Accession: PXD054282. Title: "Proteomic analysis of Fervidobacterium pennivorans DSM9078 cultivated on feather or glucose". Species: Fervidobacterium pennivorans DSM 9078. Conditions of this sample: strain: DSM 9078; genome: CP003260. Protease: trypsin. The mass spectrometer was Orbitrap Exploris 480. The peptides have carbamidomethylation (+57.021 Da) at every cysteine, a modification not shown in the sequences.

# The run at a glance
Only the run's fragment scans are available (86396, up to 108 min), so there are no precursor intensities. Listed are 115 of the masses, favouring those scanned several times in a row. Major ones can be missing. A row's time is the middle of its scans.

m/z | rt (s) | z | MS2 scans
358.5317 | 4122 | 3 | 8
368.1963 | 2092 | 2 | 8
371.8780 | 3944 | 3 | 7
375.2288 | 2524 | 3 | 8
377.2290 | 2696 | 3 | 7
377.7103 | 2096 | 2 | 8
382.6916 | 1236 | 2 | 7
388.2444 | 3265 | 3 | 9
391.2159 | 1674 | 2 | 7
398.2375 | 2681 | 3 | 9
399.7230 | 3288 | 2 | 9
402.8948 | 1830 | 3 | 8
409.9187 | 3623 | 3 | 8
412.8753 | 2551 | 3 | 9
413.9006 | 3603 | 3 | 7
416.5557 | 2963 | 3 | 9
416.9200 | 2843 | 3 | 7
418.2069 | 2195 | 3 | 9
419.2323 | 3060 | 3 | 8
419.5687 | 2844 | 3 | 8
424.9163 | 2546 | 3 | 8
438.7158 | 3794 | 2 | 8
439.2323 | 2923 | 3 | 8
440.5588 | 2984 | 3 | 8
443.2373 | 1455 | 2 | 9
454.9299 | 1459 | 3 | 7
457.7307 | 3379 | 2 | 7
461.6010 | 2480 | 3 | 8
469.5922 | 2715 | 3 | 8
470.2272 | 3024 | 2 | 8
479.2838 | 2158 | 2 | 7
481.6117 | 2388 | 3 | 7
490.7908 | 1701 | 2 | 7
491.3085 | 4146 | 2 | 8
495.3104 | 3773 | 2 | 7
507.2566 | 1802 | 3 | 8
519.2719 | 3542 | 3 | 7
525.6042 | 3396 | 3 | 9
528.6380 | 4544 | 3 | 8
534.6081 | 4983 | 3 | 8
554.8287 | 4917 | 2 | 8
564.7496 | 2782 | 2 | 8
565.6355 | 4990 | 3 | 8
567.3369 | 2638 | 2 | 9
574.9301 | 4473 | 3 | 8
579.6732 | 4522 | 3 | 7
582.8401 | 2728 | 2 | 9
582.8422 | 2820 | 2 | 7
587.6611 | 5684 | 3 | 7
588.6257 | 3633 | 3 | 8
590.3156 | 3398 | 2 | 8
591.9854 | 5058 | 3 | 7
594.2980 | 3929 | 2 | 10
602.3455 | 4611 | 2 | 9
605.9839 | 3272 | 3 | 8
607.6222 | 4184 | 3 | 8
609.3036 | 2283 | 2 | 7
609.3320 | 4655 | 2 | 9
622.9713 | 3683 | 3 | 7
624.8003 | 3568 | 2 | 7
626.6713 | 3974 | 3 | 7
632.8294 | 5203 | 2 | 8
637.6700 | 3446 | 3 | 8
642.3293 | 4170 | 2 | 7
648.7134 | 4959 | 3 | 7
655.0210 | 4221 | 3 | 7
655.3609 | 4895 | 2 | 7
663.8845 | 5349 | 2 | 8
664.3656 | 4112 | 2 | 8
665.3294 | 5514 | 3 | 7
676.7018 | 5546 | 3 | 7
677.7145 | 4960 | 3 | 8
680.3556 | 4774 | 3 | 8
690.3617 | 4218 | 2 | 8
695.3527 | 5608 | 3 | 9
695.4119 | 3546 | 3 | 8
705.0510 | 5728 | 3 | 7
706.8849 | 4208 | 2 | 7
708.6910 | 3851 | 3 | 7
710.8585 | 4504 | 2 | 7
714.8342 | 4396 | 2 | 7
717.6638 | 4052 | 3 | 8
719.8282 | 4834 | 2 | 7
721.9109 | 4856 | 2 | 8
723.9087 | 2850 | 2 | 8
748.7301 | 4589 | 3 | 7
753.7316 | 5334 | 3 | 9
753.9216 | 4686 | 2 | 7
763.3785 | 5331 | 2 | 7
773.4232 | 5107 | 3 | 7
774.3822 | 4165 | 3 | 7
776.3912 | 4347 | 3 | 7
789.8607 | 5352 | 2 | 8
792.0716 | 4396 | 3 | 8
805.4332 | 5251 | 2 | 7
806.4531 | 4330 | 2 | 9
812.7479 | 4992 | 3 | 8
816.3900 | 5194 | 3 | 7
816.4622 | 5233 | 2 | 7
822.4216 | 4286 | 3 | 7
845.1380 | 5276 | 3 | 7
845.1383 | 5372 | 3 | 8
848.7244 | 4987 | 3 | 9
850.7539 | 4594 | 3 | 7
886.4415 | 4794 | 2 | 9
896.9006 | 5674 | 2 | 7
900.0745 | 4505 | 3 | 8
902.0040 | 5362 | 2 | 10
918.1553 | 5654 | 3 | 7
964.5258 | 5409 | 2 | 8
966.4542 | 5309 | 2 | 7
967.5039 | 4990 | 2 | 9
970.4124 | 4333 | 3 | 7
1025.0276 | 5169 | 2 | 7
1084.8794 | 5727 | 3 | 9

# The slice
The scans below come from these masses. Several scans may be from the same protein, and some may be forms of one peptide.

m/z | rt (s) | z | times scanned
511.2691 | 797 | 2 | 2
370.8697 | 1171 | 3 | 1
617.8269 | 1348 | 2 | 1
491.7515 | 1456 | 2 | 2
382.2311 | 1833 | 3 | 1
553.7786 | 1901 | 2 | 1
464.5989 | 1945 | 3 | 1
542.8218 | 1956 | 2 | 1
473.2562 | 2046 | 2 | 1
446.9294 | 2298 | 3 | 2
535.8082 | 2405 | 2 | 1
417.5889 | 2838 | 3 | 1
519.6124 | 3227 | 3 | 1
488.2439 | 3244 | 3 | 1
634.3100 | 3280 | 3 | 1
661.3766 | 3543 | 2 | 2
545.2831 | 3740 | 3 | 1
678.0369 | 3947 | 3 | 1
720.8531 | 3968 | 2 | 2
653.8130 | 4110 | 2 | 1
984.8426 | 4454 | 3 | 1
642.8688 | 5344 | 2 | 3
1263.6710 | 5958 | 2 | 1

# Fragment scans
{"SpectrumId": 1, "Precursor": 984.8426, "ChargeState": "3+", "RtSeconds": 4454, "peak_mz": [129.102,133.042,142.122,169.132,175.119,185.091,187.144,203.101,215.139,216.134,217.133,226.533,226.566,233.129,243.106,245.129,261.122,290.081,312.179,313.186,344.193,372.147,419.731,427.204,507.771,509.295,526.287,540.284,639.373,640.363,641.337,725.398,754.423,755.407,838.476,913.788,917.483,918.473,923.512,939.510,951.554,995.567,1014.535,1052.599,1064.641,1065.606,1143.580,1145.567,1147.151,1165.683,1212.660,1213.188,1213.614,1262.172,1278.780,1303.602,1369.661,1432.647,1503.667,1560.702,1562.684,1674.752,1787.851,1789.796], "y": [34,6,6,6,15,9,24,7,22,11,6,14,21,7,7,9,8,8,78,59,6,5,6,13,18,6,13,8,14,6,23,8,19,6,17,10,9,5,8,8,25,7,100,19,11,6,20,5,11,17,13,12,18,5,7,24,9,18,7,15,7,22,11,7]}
ID: LTPSKPVDTLIINGAECEPYLTIDHR - 99%
From: Ion-translocating oxidoreductase complex subunit C (rnfC, H9U9Z4)
Annotation: 1014.535 y8+; 312.179 y2+; 313.186 int PSK; 1303.602 y10+; 187.144 a2+; 641.337 y5+; 1674.752 y14+; 215.139 b2+; 1143.580 y9+; 1052.599 b10+; 754.423 y6+; 507.771 y8++; 1213.614 y21++; 1432.647 y11+; 838.476 b8+; 1165.683 b11+; 1560.702 y13+; 175.119 y1+; 639.373 int PVDTLI; 526.287 int PVDTL; 427.204 y3+; 1787.851 y15+; 216.134 int SK; 917.483 y7+; 185.091 int PS; 290.081 int EC; 540.284 y4+; 261.122 int PY; 939.510 b9+; 1503.667 y12+; 1278.780 b12+; 233.129 int PY-CO; 243.106 int NGA; 419.731 b8++; 133.042 C(cam) immonium

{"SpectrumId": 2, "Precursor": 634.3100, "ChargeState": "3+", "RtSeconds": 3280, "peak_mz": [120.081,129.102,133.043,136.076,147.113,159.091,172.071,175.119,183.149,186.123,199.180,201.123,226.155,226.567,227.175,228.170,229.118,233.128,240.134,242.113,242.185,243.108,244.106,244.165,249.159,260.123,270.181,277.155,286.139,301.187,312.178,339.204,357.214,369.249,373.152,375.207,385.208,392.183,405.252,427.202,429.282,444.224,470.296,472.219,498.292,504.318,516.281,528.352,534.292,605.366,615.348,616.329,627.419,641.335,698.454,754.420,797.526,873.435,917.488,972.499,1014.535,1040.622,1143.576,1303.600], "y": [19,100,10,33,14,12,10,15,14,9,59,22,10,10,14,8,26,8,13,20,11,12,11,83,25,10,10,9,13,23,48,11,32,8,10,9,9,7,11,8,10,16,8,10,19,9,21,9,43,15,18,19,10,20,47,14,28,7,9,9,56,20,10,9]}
Compared with scan 1, this peptide measures about 1051.60 Da lighter. Recurring here: scan 1's y2+, y3+, y5+, y6+, y7+, y8+, y9+ and y10+. Shifted by that mass: that scan's b12+ to 227.175 (b2+ here).
ID: IINGAECEPYLTIDHR - 99%
From: Ion-translocating oxidoreductase complex subunit C (rnfC, H9U9Z4)
Annotation: 199.180 a2+; 1014.535 y8+; 312.178 y2+; 136.076 Y immonium; 641.335 y5+; 175.119 y1+; 754.420 y6+; 227.175 b2+; 243.108 int NGA; 133.043 C(cam) immonium; 1143.576 y9+; 917.488 y7+; 1303.600 y10+; 427.202 y3+

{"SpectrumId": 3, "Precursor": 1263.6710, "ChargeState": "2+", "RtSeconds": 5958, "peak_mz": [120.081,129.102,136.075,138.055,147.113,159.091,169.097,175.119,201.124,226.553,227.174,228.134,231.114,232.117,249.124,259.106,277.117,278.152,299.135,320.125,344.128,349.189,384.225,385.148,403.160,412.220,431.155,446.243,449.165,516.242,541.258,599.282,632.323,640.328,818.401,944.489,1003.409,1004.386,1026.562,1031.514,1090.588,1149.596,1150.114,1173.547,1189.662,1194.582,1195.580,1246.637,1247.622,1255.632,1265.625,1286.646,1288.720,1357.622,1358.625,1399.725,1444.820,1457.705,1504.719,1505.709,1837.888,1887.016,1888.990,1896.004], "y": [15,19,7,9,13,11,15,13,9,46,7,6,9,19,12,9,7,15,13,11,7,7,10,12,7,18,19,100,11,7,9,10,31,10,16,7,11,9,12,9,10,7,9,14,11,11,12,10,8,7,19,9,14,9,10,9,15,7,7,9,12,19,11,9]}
ID: EVPSGGLPMDVGVVVQNVSTMVAIK - 90%
From: Ion-translocating oxidoreductase complex subunit C (rnfC, H9U9Z4)
Annotation: 129.102 y1-H2O+; 1887.016 y18+; 1444.820 y14+; 1288.720 y12+; 147.113 y1+; 1189.662 y11+; 1090.588 y10+; 640.328 b7+; 201.124 a2+; 1149.596 y23++

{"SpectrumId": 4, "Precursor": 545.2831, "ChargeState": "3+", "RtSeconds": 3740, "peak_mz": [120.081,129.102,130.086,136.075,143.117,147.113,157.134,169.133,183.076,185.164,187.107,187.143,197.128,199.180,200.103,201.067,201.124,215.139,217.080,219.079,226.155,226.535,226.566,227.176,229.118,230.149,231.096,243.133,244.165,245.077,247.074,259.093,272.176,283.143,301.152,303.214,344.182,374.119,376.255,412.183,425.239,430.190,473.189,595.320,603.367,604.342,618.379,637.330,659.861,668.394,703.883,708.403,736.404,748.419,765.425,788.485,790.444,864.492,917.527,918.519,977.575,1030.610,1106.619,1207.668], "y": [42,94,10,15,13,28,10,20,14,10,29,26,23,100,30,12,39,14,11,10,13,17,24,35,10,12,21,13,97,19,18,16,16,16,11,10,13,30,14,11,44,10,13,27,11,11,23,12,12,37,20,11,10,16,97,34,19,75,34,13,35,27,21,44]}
ID: MDEEVLEGIEITKK - 90%
From: Ion-translocating oxidoreductase complex subunit C (rnfC, H9U9Z4)
Annotation: 129.102 y1-H2O+; 788.485 y7+; 917.527 y8+; 147.113 y1+; 1030.610 y9+; 618.379 y5+; 247.074 b2+; 376.255 y3+; 130.086 y1-NH3+; 219.079 a2+

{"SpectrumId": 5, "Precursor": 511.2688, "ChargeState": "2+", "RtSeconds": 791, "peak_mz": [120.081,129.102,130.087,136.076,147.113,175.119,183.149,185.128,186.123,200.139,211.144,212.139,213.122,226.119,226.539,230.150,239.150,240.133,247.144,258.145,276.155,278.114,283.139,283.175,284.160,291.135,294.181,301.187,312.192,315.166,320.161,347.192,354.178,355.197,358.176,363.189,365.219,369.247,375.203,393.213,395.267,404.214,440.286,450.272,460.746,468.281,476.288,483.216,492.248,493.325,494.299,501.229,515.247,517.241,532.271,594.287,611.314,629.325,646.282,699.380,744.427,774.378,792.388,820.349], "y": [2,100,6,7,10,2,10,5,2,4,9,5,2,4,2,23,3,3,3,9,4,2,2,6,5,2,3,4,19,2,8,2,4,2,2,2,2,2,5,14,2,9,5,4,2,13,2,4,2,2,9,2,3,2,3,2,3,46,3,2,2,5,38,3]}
ID: TKYPQGAEK - 99%
From: Ion-translocating oxidoreductase complex subunit C (rnfC, H9U9Z4)
Annotation: 129.102 y1-H2O+; 629.325 y6+; 792.388 y7+; 230.150 b2+; 393.213 b3+; 147.113 y1+; 404.214 y4+; 258.145 y2-H2O+; 136.076 Y immonium; 130.087 y1-NH3+; 212.139 b2-H2O+; 375.203 b3-H2O+; 774.378 y7-H2O+; 483.216 int PQGAE; 354.178 int PQGA; 226.119 int PQ; 276.155 y2+; 515.247 y5-NH3+; 611.314 y6-H2O+; 532.271 y5+; 460.746 y8++; 213.122 b2-NH3+; 315.166 y6++; 365.219 a3+; 347.192 y3+; 283.139 int PQG

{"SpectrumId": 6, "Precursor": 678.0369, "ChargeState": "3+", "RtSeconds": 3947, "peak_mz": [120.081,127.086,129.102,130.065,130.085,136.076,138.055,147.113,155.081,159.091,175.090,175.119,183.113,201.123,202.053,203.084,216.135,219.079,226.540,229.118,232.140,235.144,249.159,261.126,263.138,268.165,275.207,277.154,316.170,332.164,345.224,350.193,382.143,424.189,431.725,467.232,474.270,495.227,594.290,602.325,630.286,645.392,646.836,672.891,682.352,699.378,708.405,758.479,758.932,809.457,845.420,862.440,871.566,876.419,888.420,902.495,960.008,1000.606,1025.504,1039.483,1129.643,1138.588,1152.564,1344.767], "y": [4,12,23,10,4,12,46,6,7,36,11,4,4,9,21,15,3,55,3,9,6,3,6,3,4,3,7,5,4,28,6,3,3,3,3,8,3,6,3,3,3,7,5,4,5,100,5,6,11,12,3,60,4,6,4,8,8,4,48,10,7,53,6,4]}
ID: LDWTTASKEELIEQIKK - 99%
From: Ion-translocating oxidoreductase complex subunit C (rnfC, H9U9Z4)
Annotation: 159.091 W immonium; 129.102 y1-H2O+; 809.457 y14++; 758.932 y13++; 229.118 b2+; 201.123 a2+; 960.008 y16++; 902.495 y15++; 1129.643 y9+; 275.207 y2+; 645.392 y5+; 147.113 y1+; 758.479 y6+; 708.405 y12++; 1000.606 y8+; 672.891 y11++; 1344.767 y11+; 130.085 y1-NH3+; 871.566 y7+
Probably mixed in: AM(+15.99)LYYPQELGR, 2+, precursor 678.83. Ions: 175.119 y1+; 219.079 b2+; 232.140 y2+; 332.164 b3+; 345.224 y3+; 474.270 y4+; 495.227 b4+; 602.325 y5+; 699.378 y6+; 862.440 y7+; 1025.504 y8+; 1138.588 y9+

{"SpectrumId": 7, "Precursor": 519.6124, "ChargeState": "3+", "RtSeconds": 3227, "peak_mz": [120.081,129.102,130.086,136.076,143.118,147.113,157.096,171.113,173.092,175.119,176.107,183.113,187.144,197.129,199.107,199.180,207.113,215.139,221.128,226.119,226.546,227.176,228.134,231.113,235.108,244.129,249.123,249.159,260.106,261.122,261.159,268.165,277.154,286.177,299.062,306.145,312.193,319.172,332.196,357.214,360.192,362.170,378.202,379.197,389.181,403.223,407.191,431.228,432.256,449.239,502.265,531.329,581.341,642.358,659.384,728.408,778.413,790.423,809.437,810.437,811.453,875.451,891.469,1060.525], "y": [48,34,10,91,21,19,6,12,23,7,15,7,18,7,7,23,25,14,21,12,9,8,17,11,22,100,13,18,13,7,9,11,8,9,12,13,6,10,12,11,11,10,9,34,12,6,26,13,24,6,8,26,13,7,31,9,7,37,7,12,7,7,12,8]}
ID: AGVVGLGGAM(+15.99)FPTHVK - 90%
From: Ion-translocating oxidoreductase complex subunit C (rnfC, H9U9Z4)
Annotation: 120.081 F immonium; 129.102 y1-H2O+; 147.113 y1+; 228.134 b3+; 581.341 y5+; 130.086 y1-NH3+; 728.408 y6+; 1060.525 y10+; 875.451 y7+
Probably mixed in: FTMQVISGR, 2+, precursor 519.77. Ions: 175.119 y1+; 249.123 b2+; 319.172 y3+; 432.256 y4+; 531.329 y5+; 659.384 y6+; 790.423 y7+; 891.469 y8+

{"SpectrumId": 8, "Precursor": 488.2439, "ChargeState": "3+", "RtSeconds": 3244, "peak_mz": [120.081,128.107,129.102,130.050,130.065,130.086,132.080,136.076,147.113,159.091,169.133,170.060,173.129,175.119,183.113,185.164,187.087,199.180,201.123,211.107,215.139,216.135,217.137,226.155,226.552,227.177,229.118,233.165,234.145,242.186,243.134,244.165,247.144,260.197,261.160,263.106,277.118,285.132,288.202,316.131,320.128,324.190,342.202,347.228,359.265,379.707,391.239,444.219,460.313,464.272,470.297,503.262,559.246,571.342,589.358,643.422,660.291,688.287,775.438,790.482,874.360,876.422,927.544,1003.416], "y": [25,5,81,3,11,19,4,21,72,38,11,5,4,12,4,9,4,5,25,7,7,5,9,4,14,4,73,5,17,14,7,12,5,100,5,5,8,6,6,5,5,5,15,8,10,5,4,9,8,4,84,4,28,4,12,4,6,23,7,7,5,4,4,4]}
ID: RTGEDEWELLSK - 99%
From: Ion-translocating oxidoreductase complex subunit C (rnfC, H9U9Z4)
Annotation: 129.102 y1-H2O+; 147.113 y1+; 159.091 W immonium; 559.246 b5+; 688.287 b6+; 130.086 y1-NH3+; 234.145 y2+; 589.358 y5+; 444.219 b4+; 460.313 y4+; 347.228 y3+; 775.438 y6+; 660.291 a6+; 379.707 y6-NH3++; 874.360 b7+; 216.135 y2-H2O+; 571.342 y5-H2O+; 1003.416 b8+

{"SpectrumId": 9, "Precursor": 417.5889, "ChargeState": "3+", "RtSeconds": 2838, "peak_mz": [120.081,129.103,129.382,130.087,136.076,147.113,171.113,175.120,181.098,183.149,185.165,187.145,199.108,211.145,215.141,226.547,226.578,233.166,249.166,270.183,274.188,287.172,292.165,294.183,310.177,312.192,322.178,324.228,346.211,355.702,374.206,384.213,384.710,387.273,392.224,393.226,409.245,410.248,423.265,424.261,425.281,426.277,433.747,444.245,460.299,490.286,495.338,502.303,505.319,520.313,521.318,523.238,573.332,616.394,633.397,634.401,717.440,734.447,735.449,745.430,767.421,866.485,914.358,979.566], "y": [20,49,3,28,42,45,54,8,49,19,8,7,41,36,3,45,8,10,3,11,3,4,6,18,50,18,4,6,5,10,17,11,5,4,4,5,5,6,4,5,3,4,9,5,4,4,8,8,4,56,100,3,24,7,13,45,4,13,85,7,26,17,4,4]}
ID: no reliable match
Part of the spectrum fits: IGVIVGHADIVR, 3+, precursor 416.92. Ions: 171.113 b2+; 175.120 y1+; 270.183 b3+; 274.188 y2+; 387.273 y3+; 573.332 y5+; 767.421 y7+; 866.485 y8+; 979.566 y9+

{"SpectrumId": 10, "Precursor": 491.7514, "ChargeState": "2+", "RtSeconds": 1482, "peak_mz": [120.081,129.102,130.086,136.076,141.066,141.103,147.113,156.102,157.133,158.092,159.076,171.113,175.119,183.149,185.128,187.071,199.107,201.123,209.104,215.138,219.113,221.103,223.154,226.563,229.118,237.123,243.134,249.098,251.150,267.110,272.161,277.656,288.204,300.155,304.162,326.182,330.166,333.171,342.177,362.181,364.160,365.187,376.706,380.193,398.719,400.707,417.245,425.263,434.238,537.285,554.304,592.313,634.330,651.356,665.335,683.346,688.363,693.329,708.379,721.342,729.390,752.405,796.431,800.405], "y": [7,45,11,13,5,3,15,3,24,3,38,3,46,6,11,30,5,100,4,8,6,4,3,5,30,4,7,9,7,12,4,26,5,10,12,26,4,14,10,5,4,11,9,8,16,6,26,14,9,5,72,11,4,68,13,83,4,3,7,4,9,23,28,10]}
ID: DAIEHLER - 99%
From: Ion-translocating oxidoreductase complex subunit C (rnfC, H9U9Z4)
Annotation: 683.346 y5+; 554.304 y4+; 175.119 y1+; 159.076 a2+; 187.071 b2+; 796.431 y6+; 417.245 y3+; 277.656 y4++; 157.133 int AI-CO; 398.719 y6++; 333.171 y5-H2O++; 665.335 y5-H2O+; 304.162 y2+; 267.110 int EH; 185.128 int AI; 300.155 b3+; 342.177 y5++; 249.098 int EH-H2O; 434.238 y7++; 380.193 int IEH; 215.138 int IE-CO; 243.134 int IE; 251.150 int HL; 362.181 int IEH-H2O; 272.161 a3+; 158.092 y1-NH3+; 223.154 int HL-CO
Probably mixed in: DITPEHIR, 2+, precursor 490.76. Ions: 229.118 b2+; 288.204 y2+; 330.166 b3+; 425.263 y3+; 651.356 y5+; 752.405 y6+

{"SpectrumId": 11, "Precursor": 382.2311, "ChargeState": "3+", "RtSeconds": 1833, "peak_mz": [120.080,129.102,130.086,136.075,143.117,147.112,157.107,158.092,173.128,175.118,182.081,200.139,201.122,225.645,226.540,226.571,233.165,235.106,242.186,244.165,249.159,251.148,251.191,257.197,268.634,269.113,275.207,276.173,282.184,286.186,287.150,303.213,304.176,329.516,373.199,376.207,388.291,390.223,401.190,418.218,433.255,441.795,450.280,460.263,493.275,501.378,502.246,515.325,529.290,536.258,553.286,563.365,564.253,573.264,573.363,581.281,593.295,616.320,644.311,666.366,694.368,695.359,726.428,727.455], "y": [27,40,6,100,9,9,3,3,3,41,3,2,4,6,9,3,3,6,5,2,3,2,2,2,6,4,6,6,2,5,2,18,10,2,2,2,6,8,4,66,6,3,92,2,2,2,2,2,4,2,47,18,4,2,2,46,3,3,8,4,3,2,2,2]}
ID: unidentified
Part of the spectrum fits: RFNYIFKR, 3+, precursor 381.88. Ions: 175.118 y1+; 303.213 y2+; 304.176 b2+; 418.218 b3+; 450.280 y3+; 563.365 y4+; 581.281 b4+; 694.368 b5+; 726.428 y5+

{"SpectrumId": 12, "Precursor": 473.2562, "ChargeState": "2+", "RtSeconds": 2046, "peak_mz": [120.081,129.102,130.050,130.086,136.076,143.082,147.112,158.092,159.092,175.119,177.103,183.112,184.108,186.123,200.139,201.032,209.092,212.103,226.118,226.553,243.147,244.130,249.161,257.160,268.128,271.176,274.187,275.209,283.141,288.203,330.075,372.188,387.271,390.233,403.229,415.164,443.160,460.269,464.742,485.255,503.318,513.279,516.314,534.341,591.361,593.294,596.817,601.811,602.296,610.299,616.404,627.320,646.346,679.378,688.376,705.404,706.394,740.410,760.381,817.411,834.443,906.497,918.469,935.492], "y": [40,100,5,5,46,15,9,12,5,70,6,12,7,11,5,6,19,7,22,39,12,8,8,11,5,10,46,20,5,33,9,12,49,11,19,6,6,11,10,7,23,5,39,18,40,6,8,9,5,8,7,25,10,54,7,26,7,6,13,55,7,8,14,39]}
ID: KGNWWVR - 99%
From: Ion-translocating oxidoreductase complex subunit C (rnfC, H9U9Z4)
Annotation: 175.119 y1+; 817.411 y6+; 274.187 y2+; 760.381 y5+; 158.092 y1-NH3+; 372.188 y5-NH3++; 460.269 y3+; 186.123 b2+; 257.160 y2-NH3+; 464.742 parent-NH3++; 646.346 y4+; 283.141 b3-NH3+; 159.092 W immonium
Probably mixed in: INKETENGFVLR, 3+, precursor 473.92. Ions: 288.203 y2+; 387.271 y3+; 534.341 y4+; 591.361 y5+; 705.404 y6+; 834.443 y7+; 935.492 y8+

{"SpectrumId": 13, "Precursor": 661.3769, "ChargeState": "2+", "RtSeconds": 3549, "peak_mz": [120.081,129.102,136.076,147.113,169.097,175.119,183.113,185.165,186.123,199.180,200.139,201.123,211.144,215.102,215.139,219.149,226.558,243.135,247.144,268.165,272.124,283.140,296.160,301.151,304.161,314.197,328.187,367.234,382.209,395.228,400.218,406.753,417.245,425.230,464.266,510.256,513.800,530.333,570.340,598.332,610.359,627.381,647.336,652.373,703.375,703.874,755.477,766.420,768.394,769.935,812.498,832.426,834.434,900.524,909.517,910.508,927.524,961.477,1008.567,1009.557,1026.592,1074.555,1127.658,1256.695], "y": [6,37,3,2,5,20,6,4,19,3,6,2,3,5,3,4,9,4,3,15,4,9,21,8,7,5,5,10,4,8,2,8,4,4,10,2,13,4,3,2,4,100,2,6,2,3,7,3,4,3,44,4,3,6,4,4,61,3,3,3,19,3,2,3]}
ID: (-17.03)-QAIVDGKPLIER - 99%
From: Ion-translocating oxidoreductase complex subunit C (rnfC, H9U9Z4)
Annotation: 627.381 y5+; 927.524 y8+; 812.498 y7+; 296.160 b3+; 175.119 y1+; 1026.592 y9+; 186.123 int GK; 268.165 a3+; 513.800 y9++; 464.266 y8++; 367.234 a4+; 395.228 b4+; 301.151 int DGK; 406.753 y7++; 755.477 y6+; 304.161 y2+; 652.373 parent-H2O++; 328.187 int IVD; 215.102 int VD; 610.359 y5-NH3+; 417.245 y3+; 909.517 y8-H2O+; 243.135 int IE; 530.333 y4+; 272.124 int VDG; 570.340 y10++; 215.139 int IE-CO; 1009.557 y9-NH3+; 211.144 int PL; 510.256 b5+; 400.218 y3-NH3+

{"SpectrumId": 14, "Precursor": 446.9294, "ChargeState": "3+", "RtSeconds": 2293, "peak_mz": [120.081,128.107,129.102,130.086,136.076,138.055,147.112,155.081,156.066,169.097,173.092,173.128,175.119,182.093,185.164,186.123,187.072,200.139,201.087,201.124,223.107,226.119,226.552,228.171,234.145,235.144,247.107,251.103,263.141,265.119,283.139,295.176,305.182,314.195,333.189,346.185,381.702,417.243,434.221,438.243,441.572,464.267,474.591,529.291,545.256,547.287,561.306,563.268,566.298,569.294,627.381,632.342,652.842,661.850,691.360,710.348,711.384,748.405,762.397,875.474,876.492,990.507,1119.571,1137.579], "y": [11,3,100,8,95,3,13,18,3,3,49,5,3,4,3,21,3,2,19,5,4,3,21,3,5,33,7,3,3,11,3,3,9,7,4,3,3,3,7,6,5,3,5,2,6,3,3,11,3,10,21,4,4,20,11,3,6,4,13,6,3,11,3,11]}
Against scan 13, the neutral mass is about 17.03 Da heavier. Shared peaks include that scan's y1+, y3+, y5+ and y8++.
ID: QAIVDGKPLIER - 90%
From: Ion-translocating oxidoreductase complex subunit C (rnfC, H9U9Z4)
Annotation: 627.381 y5+; 314.195 y5++; 182.093 b2-H2O+; 175.119 y1+; 295.176 b3-H2O+; 566.298 b6-H2O+; 464.267 y8++; 417.243 y3+

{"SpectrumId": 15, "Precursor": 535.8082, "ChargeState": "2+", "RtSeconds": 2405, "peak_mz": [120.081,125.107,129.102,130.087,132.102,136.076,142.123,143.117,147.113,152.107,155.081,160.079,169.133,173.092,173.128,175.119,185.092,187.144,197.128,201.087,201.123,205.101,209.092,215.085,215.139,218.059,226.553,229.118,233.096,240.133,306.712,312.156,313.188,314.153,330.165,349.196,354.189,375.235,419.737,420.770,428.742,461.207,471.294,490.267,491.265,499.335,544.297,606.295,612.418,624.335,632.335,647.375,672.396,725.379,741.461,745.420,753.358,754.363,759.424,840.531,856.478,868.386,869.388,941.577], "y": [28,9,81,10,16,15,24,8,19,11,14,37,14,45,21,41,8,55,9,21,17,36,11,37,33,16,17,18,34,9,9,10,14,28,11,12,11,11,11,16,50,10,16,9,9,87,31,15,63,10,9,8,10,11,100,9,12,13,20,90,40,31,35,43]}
ID: LTPSKPVDTL - 99%
From: Ion-translocating oxidoreductase complex subunit C (rnfC, H9U9Z4)
Annotation: 187.144 a2+; 428.742 y8++; 856.478 y8+; 215.139 b2+; 544.297 y5+; 759.424 y7+; 132.102 y1+; 419.737 b8++; 330.165 y3-H2O+; 672.396 y6+; 197.128 b2-H2O+

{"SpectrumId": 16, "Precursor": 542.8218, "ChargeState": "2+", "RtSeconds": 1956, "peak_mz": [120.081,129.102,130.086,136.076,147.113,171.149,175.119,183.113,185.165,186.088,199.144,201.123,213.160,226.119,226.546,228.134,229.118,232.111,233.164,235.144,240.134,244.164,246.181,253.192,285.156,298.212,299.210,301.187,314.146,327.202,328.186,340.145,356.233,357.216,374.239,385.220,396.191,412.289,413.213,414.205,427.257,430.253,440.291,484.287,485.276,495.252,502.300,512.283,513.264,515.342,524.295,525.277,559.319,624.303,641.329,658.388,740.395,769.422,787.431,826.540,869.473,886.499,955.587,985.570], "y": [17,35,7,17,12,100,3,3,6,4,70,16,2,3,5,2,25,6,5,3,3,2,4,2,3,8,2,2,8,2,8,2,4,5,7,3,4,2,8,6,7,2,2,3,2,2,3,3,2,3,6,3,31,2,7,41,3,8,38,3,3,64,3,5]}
ID: VVVEVGQQVK - 99%
From: Ion-translocating oxidoreductase complex subunit C (rnfC, H9U9Z4)
Annotation: 171.149 a2+; 199.144 b2+; 886.499 y8+; 658.388 y6+; 787.431 y7+; 129.102 y1-H2O+; 559.319 y5+; 229.118 int VE; 201.123 int VE-CO; 147.113 y1+; 769.422 y7-H2O+; 413.213 int VGQQ; 328.186 int VVE; 314.146 int GQQ; 298.212 b3+; 374.239 y3+; 427.257 b4+; 130.086 y1-NH3+; 985.570 y9+; 357.216 y3-NH3+; 186.088 int GQ; 246.181 y2+; 285.156 int VGQ; 484.287 y9-H2O++; 502.300 y4+; 869.473 y8-NH3+; 228.134 int QV; 485.276 y4-NH3+

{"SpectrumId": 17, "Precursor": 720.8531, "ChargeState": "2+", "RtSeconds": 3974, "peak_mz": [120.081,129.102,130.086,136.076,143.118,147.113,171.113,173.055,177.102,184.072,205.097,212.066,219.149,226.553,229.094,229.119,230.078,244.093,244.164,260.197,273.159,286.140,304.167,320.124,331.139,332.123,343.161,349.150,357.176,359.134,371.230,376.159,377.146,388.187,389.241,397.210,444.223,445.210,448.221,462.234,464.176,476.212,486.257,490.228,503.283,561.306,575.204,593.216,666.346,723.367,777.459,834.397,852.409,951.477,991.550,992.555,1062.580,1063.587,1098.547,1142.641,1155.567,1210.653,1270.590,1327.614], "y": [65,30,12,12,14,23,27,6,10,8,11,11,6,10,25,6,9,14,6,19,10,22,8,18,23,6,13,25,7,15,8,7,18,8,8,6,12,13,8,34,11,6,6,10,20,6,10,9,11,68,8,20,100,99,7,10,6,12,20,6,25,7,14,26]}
ID: LGDGFVEGYNELK - 99%
From: Ion-translocating oxidoreductase complex subunit C (rnfC, H9U9Z4)
Annotation: 852.409 y7+; 951.477 y8+; 723.367 y6+; 120.081 F immonium; 462.234 a5+; 129.102 y1-H2O+; 171.113 b2+; 1327.614 y12+; 1155.567 y10+; 147.113 y1+; 286.140 b3+; 834.397 y7-H2O+; 503.283 y4+; 1098.547 y9+; 260.197 y2+; 377.146 int GDGF; 320.124 int DGF; 1270.590 y11+; 244.093 int NE; 143.118 a2+; 343.161 b4+; 130.086 y1-NH3+; 136.076 Y immonium; 666.346 y5+; 464.176 int EGYN; 205.097 int GF; 490.228 b5+; 177.102 int GF-CO; 230.078 int GDG; 304.167 int GFV; 389.241 y3+; 371.230 y3-H2O+; 357.176 int NEL; 486.257 y4-NH3+; 173.055 int GD; 229.119 int VE

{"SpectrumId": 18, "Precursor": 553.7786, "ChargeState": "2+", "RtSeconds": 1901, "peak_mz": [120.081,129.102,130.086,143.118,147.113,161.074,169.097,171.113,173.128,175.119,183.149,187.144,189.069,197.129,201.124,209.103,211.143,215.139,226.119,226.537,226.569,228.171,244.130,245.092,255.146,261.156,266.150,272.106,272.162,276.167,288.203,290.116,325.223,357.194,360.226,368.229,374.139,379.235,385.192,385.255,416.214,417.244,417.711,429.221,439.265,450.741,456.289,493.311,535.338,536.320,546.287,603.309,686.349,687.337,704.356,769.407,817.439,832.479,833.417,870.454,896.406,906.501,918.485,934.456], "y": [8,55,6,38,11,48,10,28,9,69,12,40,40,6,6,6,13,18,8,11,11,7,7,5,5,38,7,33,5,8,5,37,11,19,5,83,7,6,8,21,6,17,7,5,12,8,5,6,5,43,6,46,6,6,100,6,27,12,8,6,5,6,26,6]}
ID: GMTLTGEGVNK - 99%
From: Ion-translocating oxidoreductase complex subunit C (rnfC, H9U9Z4)
Annotation: 704.356 y7+; 129.102 y1-H2O+; 161.074 a2+; 603.309 y6+; 189.069 b2+; 187.144 int TL-CO; 261.156 y2+; 290.116 b3+; 272.106 b3-H2O+; 817.439 y8+; 918.485 y9+; 215.139 int TL; 417.244 y4+; 147.113 y1+; 450.741 y9-H2O++; 385.192 b4-H2O+; 244.130 y2-NH3+; 130.086 y1-NH3+; 546.287 y5+; 686.349 y7-H2O+; 197.129 int TL-H2O; 272.162 int LTG; 360.226 y3+

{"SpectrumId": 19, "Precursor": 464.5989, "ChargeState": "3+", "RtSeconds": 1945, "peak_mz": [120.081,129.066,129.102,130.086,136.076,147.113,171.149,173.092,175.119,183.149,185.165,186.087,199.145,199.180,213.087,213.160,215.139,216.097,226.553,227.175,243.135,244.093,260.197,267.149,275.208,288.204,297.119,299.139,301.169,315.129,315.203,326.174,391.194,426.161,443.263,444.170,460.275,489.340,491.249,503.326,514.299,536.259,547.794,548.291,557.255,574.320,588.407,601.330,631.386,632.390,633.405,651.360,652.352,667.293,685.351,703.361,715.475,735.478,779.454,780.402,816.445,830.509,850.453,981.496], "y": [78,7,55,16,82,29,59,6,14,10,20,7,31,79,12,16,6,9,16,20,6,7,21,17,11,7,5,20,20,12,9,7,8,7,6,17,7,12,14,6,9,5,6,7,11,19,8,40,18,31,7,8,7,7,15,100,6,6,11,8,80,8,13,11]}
ID: VVVLMAQHAGAPAK - 99%
From: Ion-translocating oxidoreductase complex subunit C (rnfC, H9U9Z4)
Annotation: 171.149 a2+; 129.102 y1-H2O+; 199.145 b2+; 147.113 y1+; 130.086 y1-NH3+; 491.249 y10++; 850.453 y9+; 981.496 y10+; 315.203 y3+; 514.299 y6+; 651.360 y7+; 548.291 y11++ 13C; 547.794 y11++; 443.263 y5+

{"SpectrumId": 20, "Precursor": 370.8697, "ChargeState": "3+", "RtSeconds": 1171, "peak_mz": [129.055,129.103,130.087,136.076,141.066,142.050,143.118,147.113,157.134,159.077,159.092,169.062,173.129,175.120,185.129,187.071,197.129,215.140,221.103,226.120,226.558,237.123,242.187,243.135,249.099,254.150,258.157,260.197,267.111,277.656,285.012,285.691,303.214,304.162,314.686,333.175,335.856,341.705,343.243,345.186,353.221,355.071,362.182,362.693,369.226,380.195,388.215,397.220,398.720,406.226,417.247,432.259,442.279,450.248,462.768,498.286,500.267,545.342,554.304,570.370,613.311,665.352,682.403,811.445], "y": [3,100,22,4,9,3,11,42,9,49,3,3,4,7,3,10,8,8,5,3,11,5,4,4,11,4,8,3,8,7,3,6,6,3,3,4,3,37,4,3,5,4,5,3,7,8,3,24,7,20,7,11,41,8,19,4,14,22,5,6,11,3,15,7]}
Compared with scan 10, the neutral mass is about 128.10 Da heavier. Shared peaks include that scan's b2+. Moved by the same mass, divided by the ion's charge: that scan's y1+ to 303.214 (y2+ here), y2+ to 432.259 (y3+ here), y3+ to 545.342 (y4+ here), y4+ to 682.403 (y5+ here), y4++ to 341.705 (y5++ here).
ID: DAIEHLERK - 99%
From: Ion-translocating oxidoreductase complex subunit C (rnfC, H9U9Z4)
Annotation: 129.103 y1-H2O+; 159.077 a2+; 147.113 y1+; 341.705 y5++; 397.220 y6-H2O++; 545.342 y4+; 130.087 y1-NH3+; 406.226 y6++; 462.768 y7++; 682.403 y5+; 432.259 y3+; 249.099 int EH-H2O; 187.071 b2+; 157.134 int AI-CO; 380.195 int IEH; 267.111 int EH; 215.140 int IE-CO; 811.445 y6+; 303.214 y2+; 362.182 int IEH-H2O; 243.135 int IE; 498.286 y8++; 169.062 b2-H2O+; 185.129 int AI

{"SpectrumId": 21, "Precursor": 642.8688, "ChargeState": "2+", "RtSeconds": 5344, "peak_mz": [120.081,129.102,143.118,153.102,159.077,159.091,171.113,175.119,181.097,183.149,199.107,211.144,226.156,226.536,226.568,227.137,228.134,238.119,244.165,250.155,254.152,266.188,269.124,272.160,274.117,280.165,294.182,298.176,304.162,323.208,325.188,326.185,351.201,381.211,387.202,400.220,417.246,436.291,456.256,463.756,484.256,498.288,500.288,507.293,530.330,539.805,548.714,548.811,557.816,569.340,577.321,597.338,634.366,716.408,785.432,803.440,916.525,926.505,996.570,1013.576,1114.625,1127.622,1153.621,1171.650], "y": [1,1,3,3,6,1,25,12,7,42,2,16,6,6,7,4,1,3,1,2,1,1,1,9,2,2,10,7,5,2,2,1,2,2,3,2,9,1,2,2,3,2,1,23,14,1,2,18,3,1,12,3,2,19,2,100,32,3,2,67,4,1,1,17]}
ID: IGTPISWIIER - 99%
From: Ion-translocating oxidoreductase complex subunit C (rnfC, H9U9Z4)
Annotation: 803.440 y6+; 1013.576 y8+; 183.149 int PI-CO; 916.525 y7+; 171.113 b2+; 507.293 y8++; 716.408 y5+; 548.811 y9-H2O++; 1171.650 y10+; 211.144 int PI; 530.330 y4+; 175.119 y1+; 577.321 y10-H2O++; 417.246 y3+; 272.160 b3+; 181.097 int TP-H2O; 298.176 int PIS; 159.077 int GT; 304.162 y2+; 1114.625 y9+; 557.816 y9++; 153.102 b2-H2O+; 387.202 int ISW; 597.338 int PISWI; 143.118 a2+; 484.256 int PISW; 400.220 y3-NH3+; 498.288 y8-H2O++; 351.201 b4-H2O+; 280.165 int PIS-H2O; 274.117 int SW; 199.107 int TP; 785.432 y6-H2O+; 500.288 int ISWI; 254.152 b3-H2O+; 244.165 a3+; 159.091 W immonium

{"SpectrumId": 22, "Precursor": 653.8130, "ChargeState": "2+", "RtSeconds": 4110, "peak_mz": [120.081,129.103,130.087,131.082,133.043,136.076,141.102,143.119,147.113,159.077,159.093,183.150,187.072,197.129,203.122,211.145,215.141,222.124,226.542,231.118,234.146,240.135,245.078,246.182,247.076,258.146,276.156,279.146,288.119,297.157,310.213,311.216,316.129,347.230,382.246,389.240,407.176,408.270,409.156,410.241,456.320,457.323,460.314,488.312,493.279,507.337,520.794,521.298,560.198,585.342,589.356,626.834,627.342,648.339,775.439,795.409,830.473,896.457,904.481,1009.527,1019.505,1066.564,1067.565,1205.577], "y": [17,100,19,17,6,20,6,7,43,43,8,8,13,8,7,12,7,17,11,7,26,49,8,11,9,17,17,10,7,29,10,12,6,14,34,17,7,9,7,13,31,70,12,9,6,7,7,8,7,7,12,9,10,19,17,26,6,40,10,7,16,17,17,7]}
Compared with scan 8, the neutral mass is about 156.10 Da lighter. The peaks in common include that scan's y1+, y2+, y3+, y4+, y5+ and y6+. Moved by the same mass: that scan's b4+ to 288.119 (b3+ here).
ID: TGEDEWELLSK - 99%
From: Ion-translocating oxidoreductase complex subunit C (rnfC, H9U9Z4)
Annotation: 129.103 y1-H2O+; 147.113 y1+; 159.077 b2+; 234.146 y2+; 130.087 y1-NH3+; 131.082 a2+; 775.439 y6+; 1019.505 y8+; 347.230 y3+; 589.356 y5+; 460.314 y4+; 904.481 y7+; 159.093 W immonium; 1205.577 y10+; 288.119 b3+; 560.198 int EDEW

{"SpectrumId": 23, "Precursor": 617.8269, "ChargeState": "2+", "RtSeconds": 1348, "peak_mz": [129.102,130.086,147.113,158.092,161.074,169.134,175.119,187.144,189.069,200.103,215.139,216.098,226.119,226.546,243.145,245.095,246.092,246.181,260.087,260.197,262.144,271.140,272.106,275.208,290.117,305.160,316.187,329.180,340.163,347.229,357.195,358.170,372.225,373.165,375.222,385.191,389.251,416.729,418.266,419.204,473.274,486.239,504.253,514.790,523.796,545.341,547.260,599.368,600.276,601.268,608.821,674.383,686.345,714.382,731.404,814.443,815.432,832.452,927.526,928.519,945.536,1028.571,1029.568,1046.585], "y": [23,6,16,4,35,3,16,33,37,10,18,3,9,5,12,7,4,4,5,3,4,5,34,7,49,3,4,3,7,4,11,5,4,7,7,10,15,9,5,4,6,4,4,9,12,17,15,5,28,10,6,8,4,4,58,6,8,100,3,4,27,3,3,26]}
Compared with scan 18, this peptide measures about 128.10 Da heavier. The peaks in common include that scan's b2+, b3+ and y1+. Moved by the same mass: that scan's y2+ to 389.251 (y3+ here), y4+ to 545.341 (y5+ here), y5+ to 674.383 (y6+ here), y6+ to 731.404 (y7+ here), y7+ to 832.452 (y8+ here).
ID: GMTLTGEGVNKK - 99%
From: Ion-translocating oxidoreductase complex subunit C (rnfC, H9U9Z4)
Annotation: 832.452 y8+; 731.404 y7+; 290.117 b3+; 189.069 b2+; 161.074 a2+; 272.106 b3-H2O+; 187.144 int TL-CO; 945.536 y9+; 1046.585 y10+; 129.102 y1-H2O+; 215.139 int TL; 545.341 y5+; 147.113 y1+; 389.251 y3+; 243.145 int NK; 523.796 y10++; 385.191 b4-H2O+; 416.729 y8++; 514.790 y10-H2O++; 815.432 y8-NH3+; 674.383 y6+; 275.208 y2+; 608.821 parent-H2O++; 130.086 y1-NH3+; 473.274 y9++; 814.443 y8-H2O+; 271.140 int GVN; 504.253 b5+; 372.225 y3-NH3+; 316.187 int TLT; 928.519 y9-NH3+; 714.382 y7-NH3+; 486.239 b5-H2O+; 329.180 y6-NH3++; 927.526 y9-H2O+; 1029.568 y10-H2O+ 13C; 1028.571 y10-H2O+

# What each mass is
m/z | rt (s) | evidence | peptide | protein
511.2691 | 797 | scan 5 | TKYPQGAEK | rnfC
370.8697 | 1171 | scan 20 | DAIEHLERK | rnfC
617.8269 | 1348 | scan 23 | GMTLTGEGVNKK | rnfC
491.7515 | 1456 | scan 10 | DAIEHLER | rnfC
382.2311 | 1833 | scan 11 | unknown | -
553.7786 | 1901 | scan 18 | GMTLTGEGVNK | rnfC
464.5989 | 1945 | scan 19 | VVVLMAQHAGAPAK | rnfC
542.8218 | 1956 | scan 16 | VVVEVGQQVK | rnfC
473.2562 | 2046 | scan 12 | KGNWWVR | rnfC
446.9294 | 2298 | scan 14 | QAIVDGKPLIER | rnfC
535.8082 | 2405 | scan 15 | LTPSKPVDTL | rnfC
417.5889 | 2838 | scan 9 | unknown | -
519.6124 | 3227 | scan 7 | AGVVGLGGAM(+15.99)FPTHVK | rnfC
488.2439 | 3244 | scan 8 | RTGEDEWELLSK | rnfC
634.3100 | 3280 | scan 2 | IINGAECEPYLTIDHR | rnfC
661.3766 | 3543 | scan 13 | (-17.03)-QAIVDGKPLIER | rnfC
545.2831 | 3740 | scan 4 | MDEEVLEGIEITKK | rnfC
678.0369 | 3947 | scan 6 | LDWTTASKEELIEQIKK | rnfC
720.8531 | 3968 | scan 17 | LGDGFVEGYNELK | rnfC
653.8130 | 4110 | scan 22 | TGEDEWELLSK | rnfC
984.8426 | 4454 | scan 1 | LTPSKPVDTLIINGAECEPYLTIDHR | rnfC
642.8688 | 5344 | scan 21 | IGTPISWIIER | rnfC
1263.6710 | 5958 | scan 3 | EVPSGGLPMDVGVVVQNVSTMVAIK | rnfC

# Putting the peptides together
- Scans 1, 2, 3, 4, 5, 6, 7, 8, 10, 12, 13, 14, 15, 16, 17, 18, 19, 20, 21, 22 and 23: 20 peptides of Ion-translocating oxidoreductase complex subunit C (rnfC, H9U9Z4). These scans cover residues 32-55, 101-171, 176-189, 206-214, 226-234 and 244-322 of its 435 residues.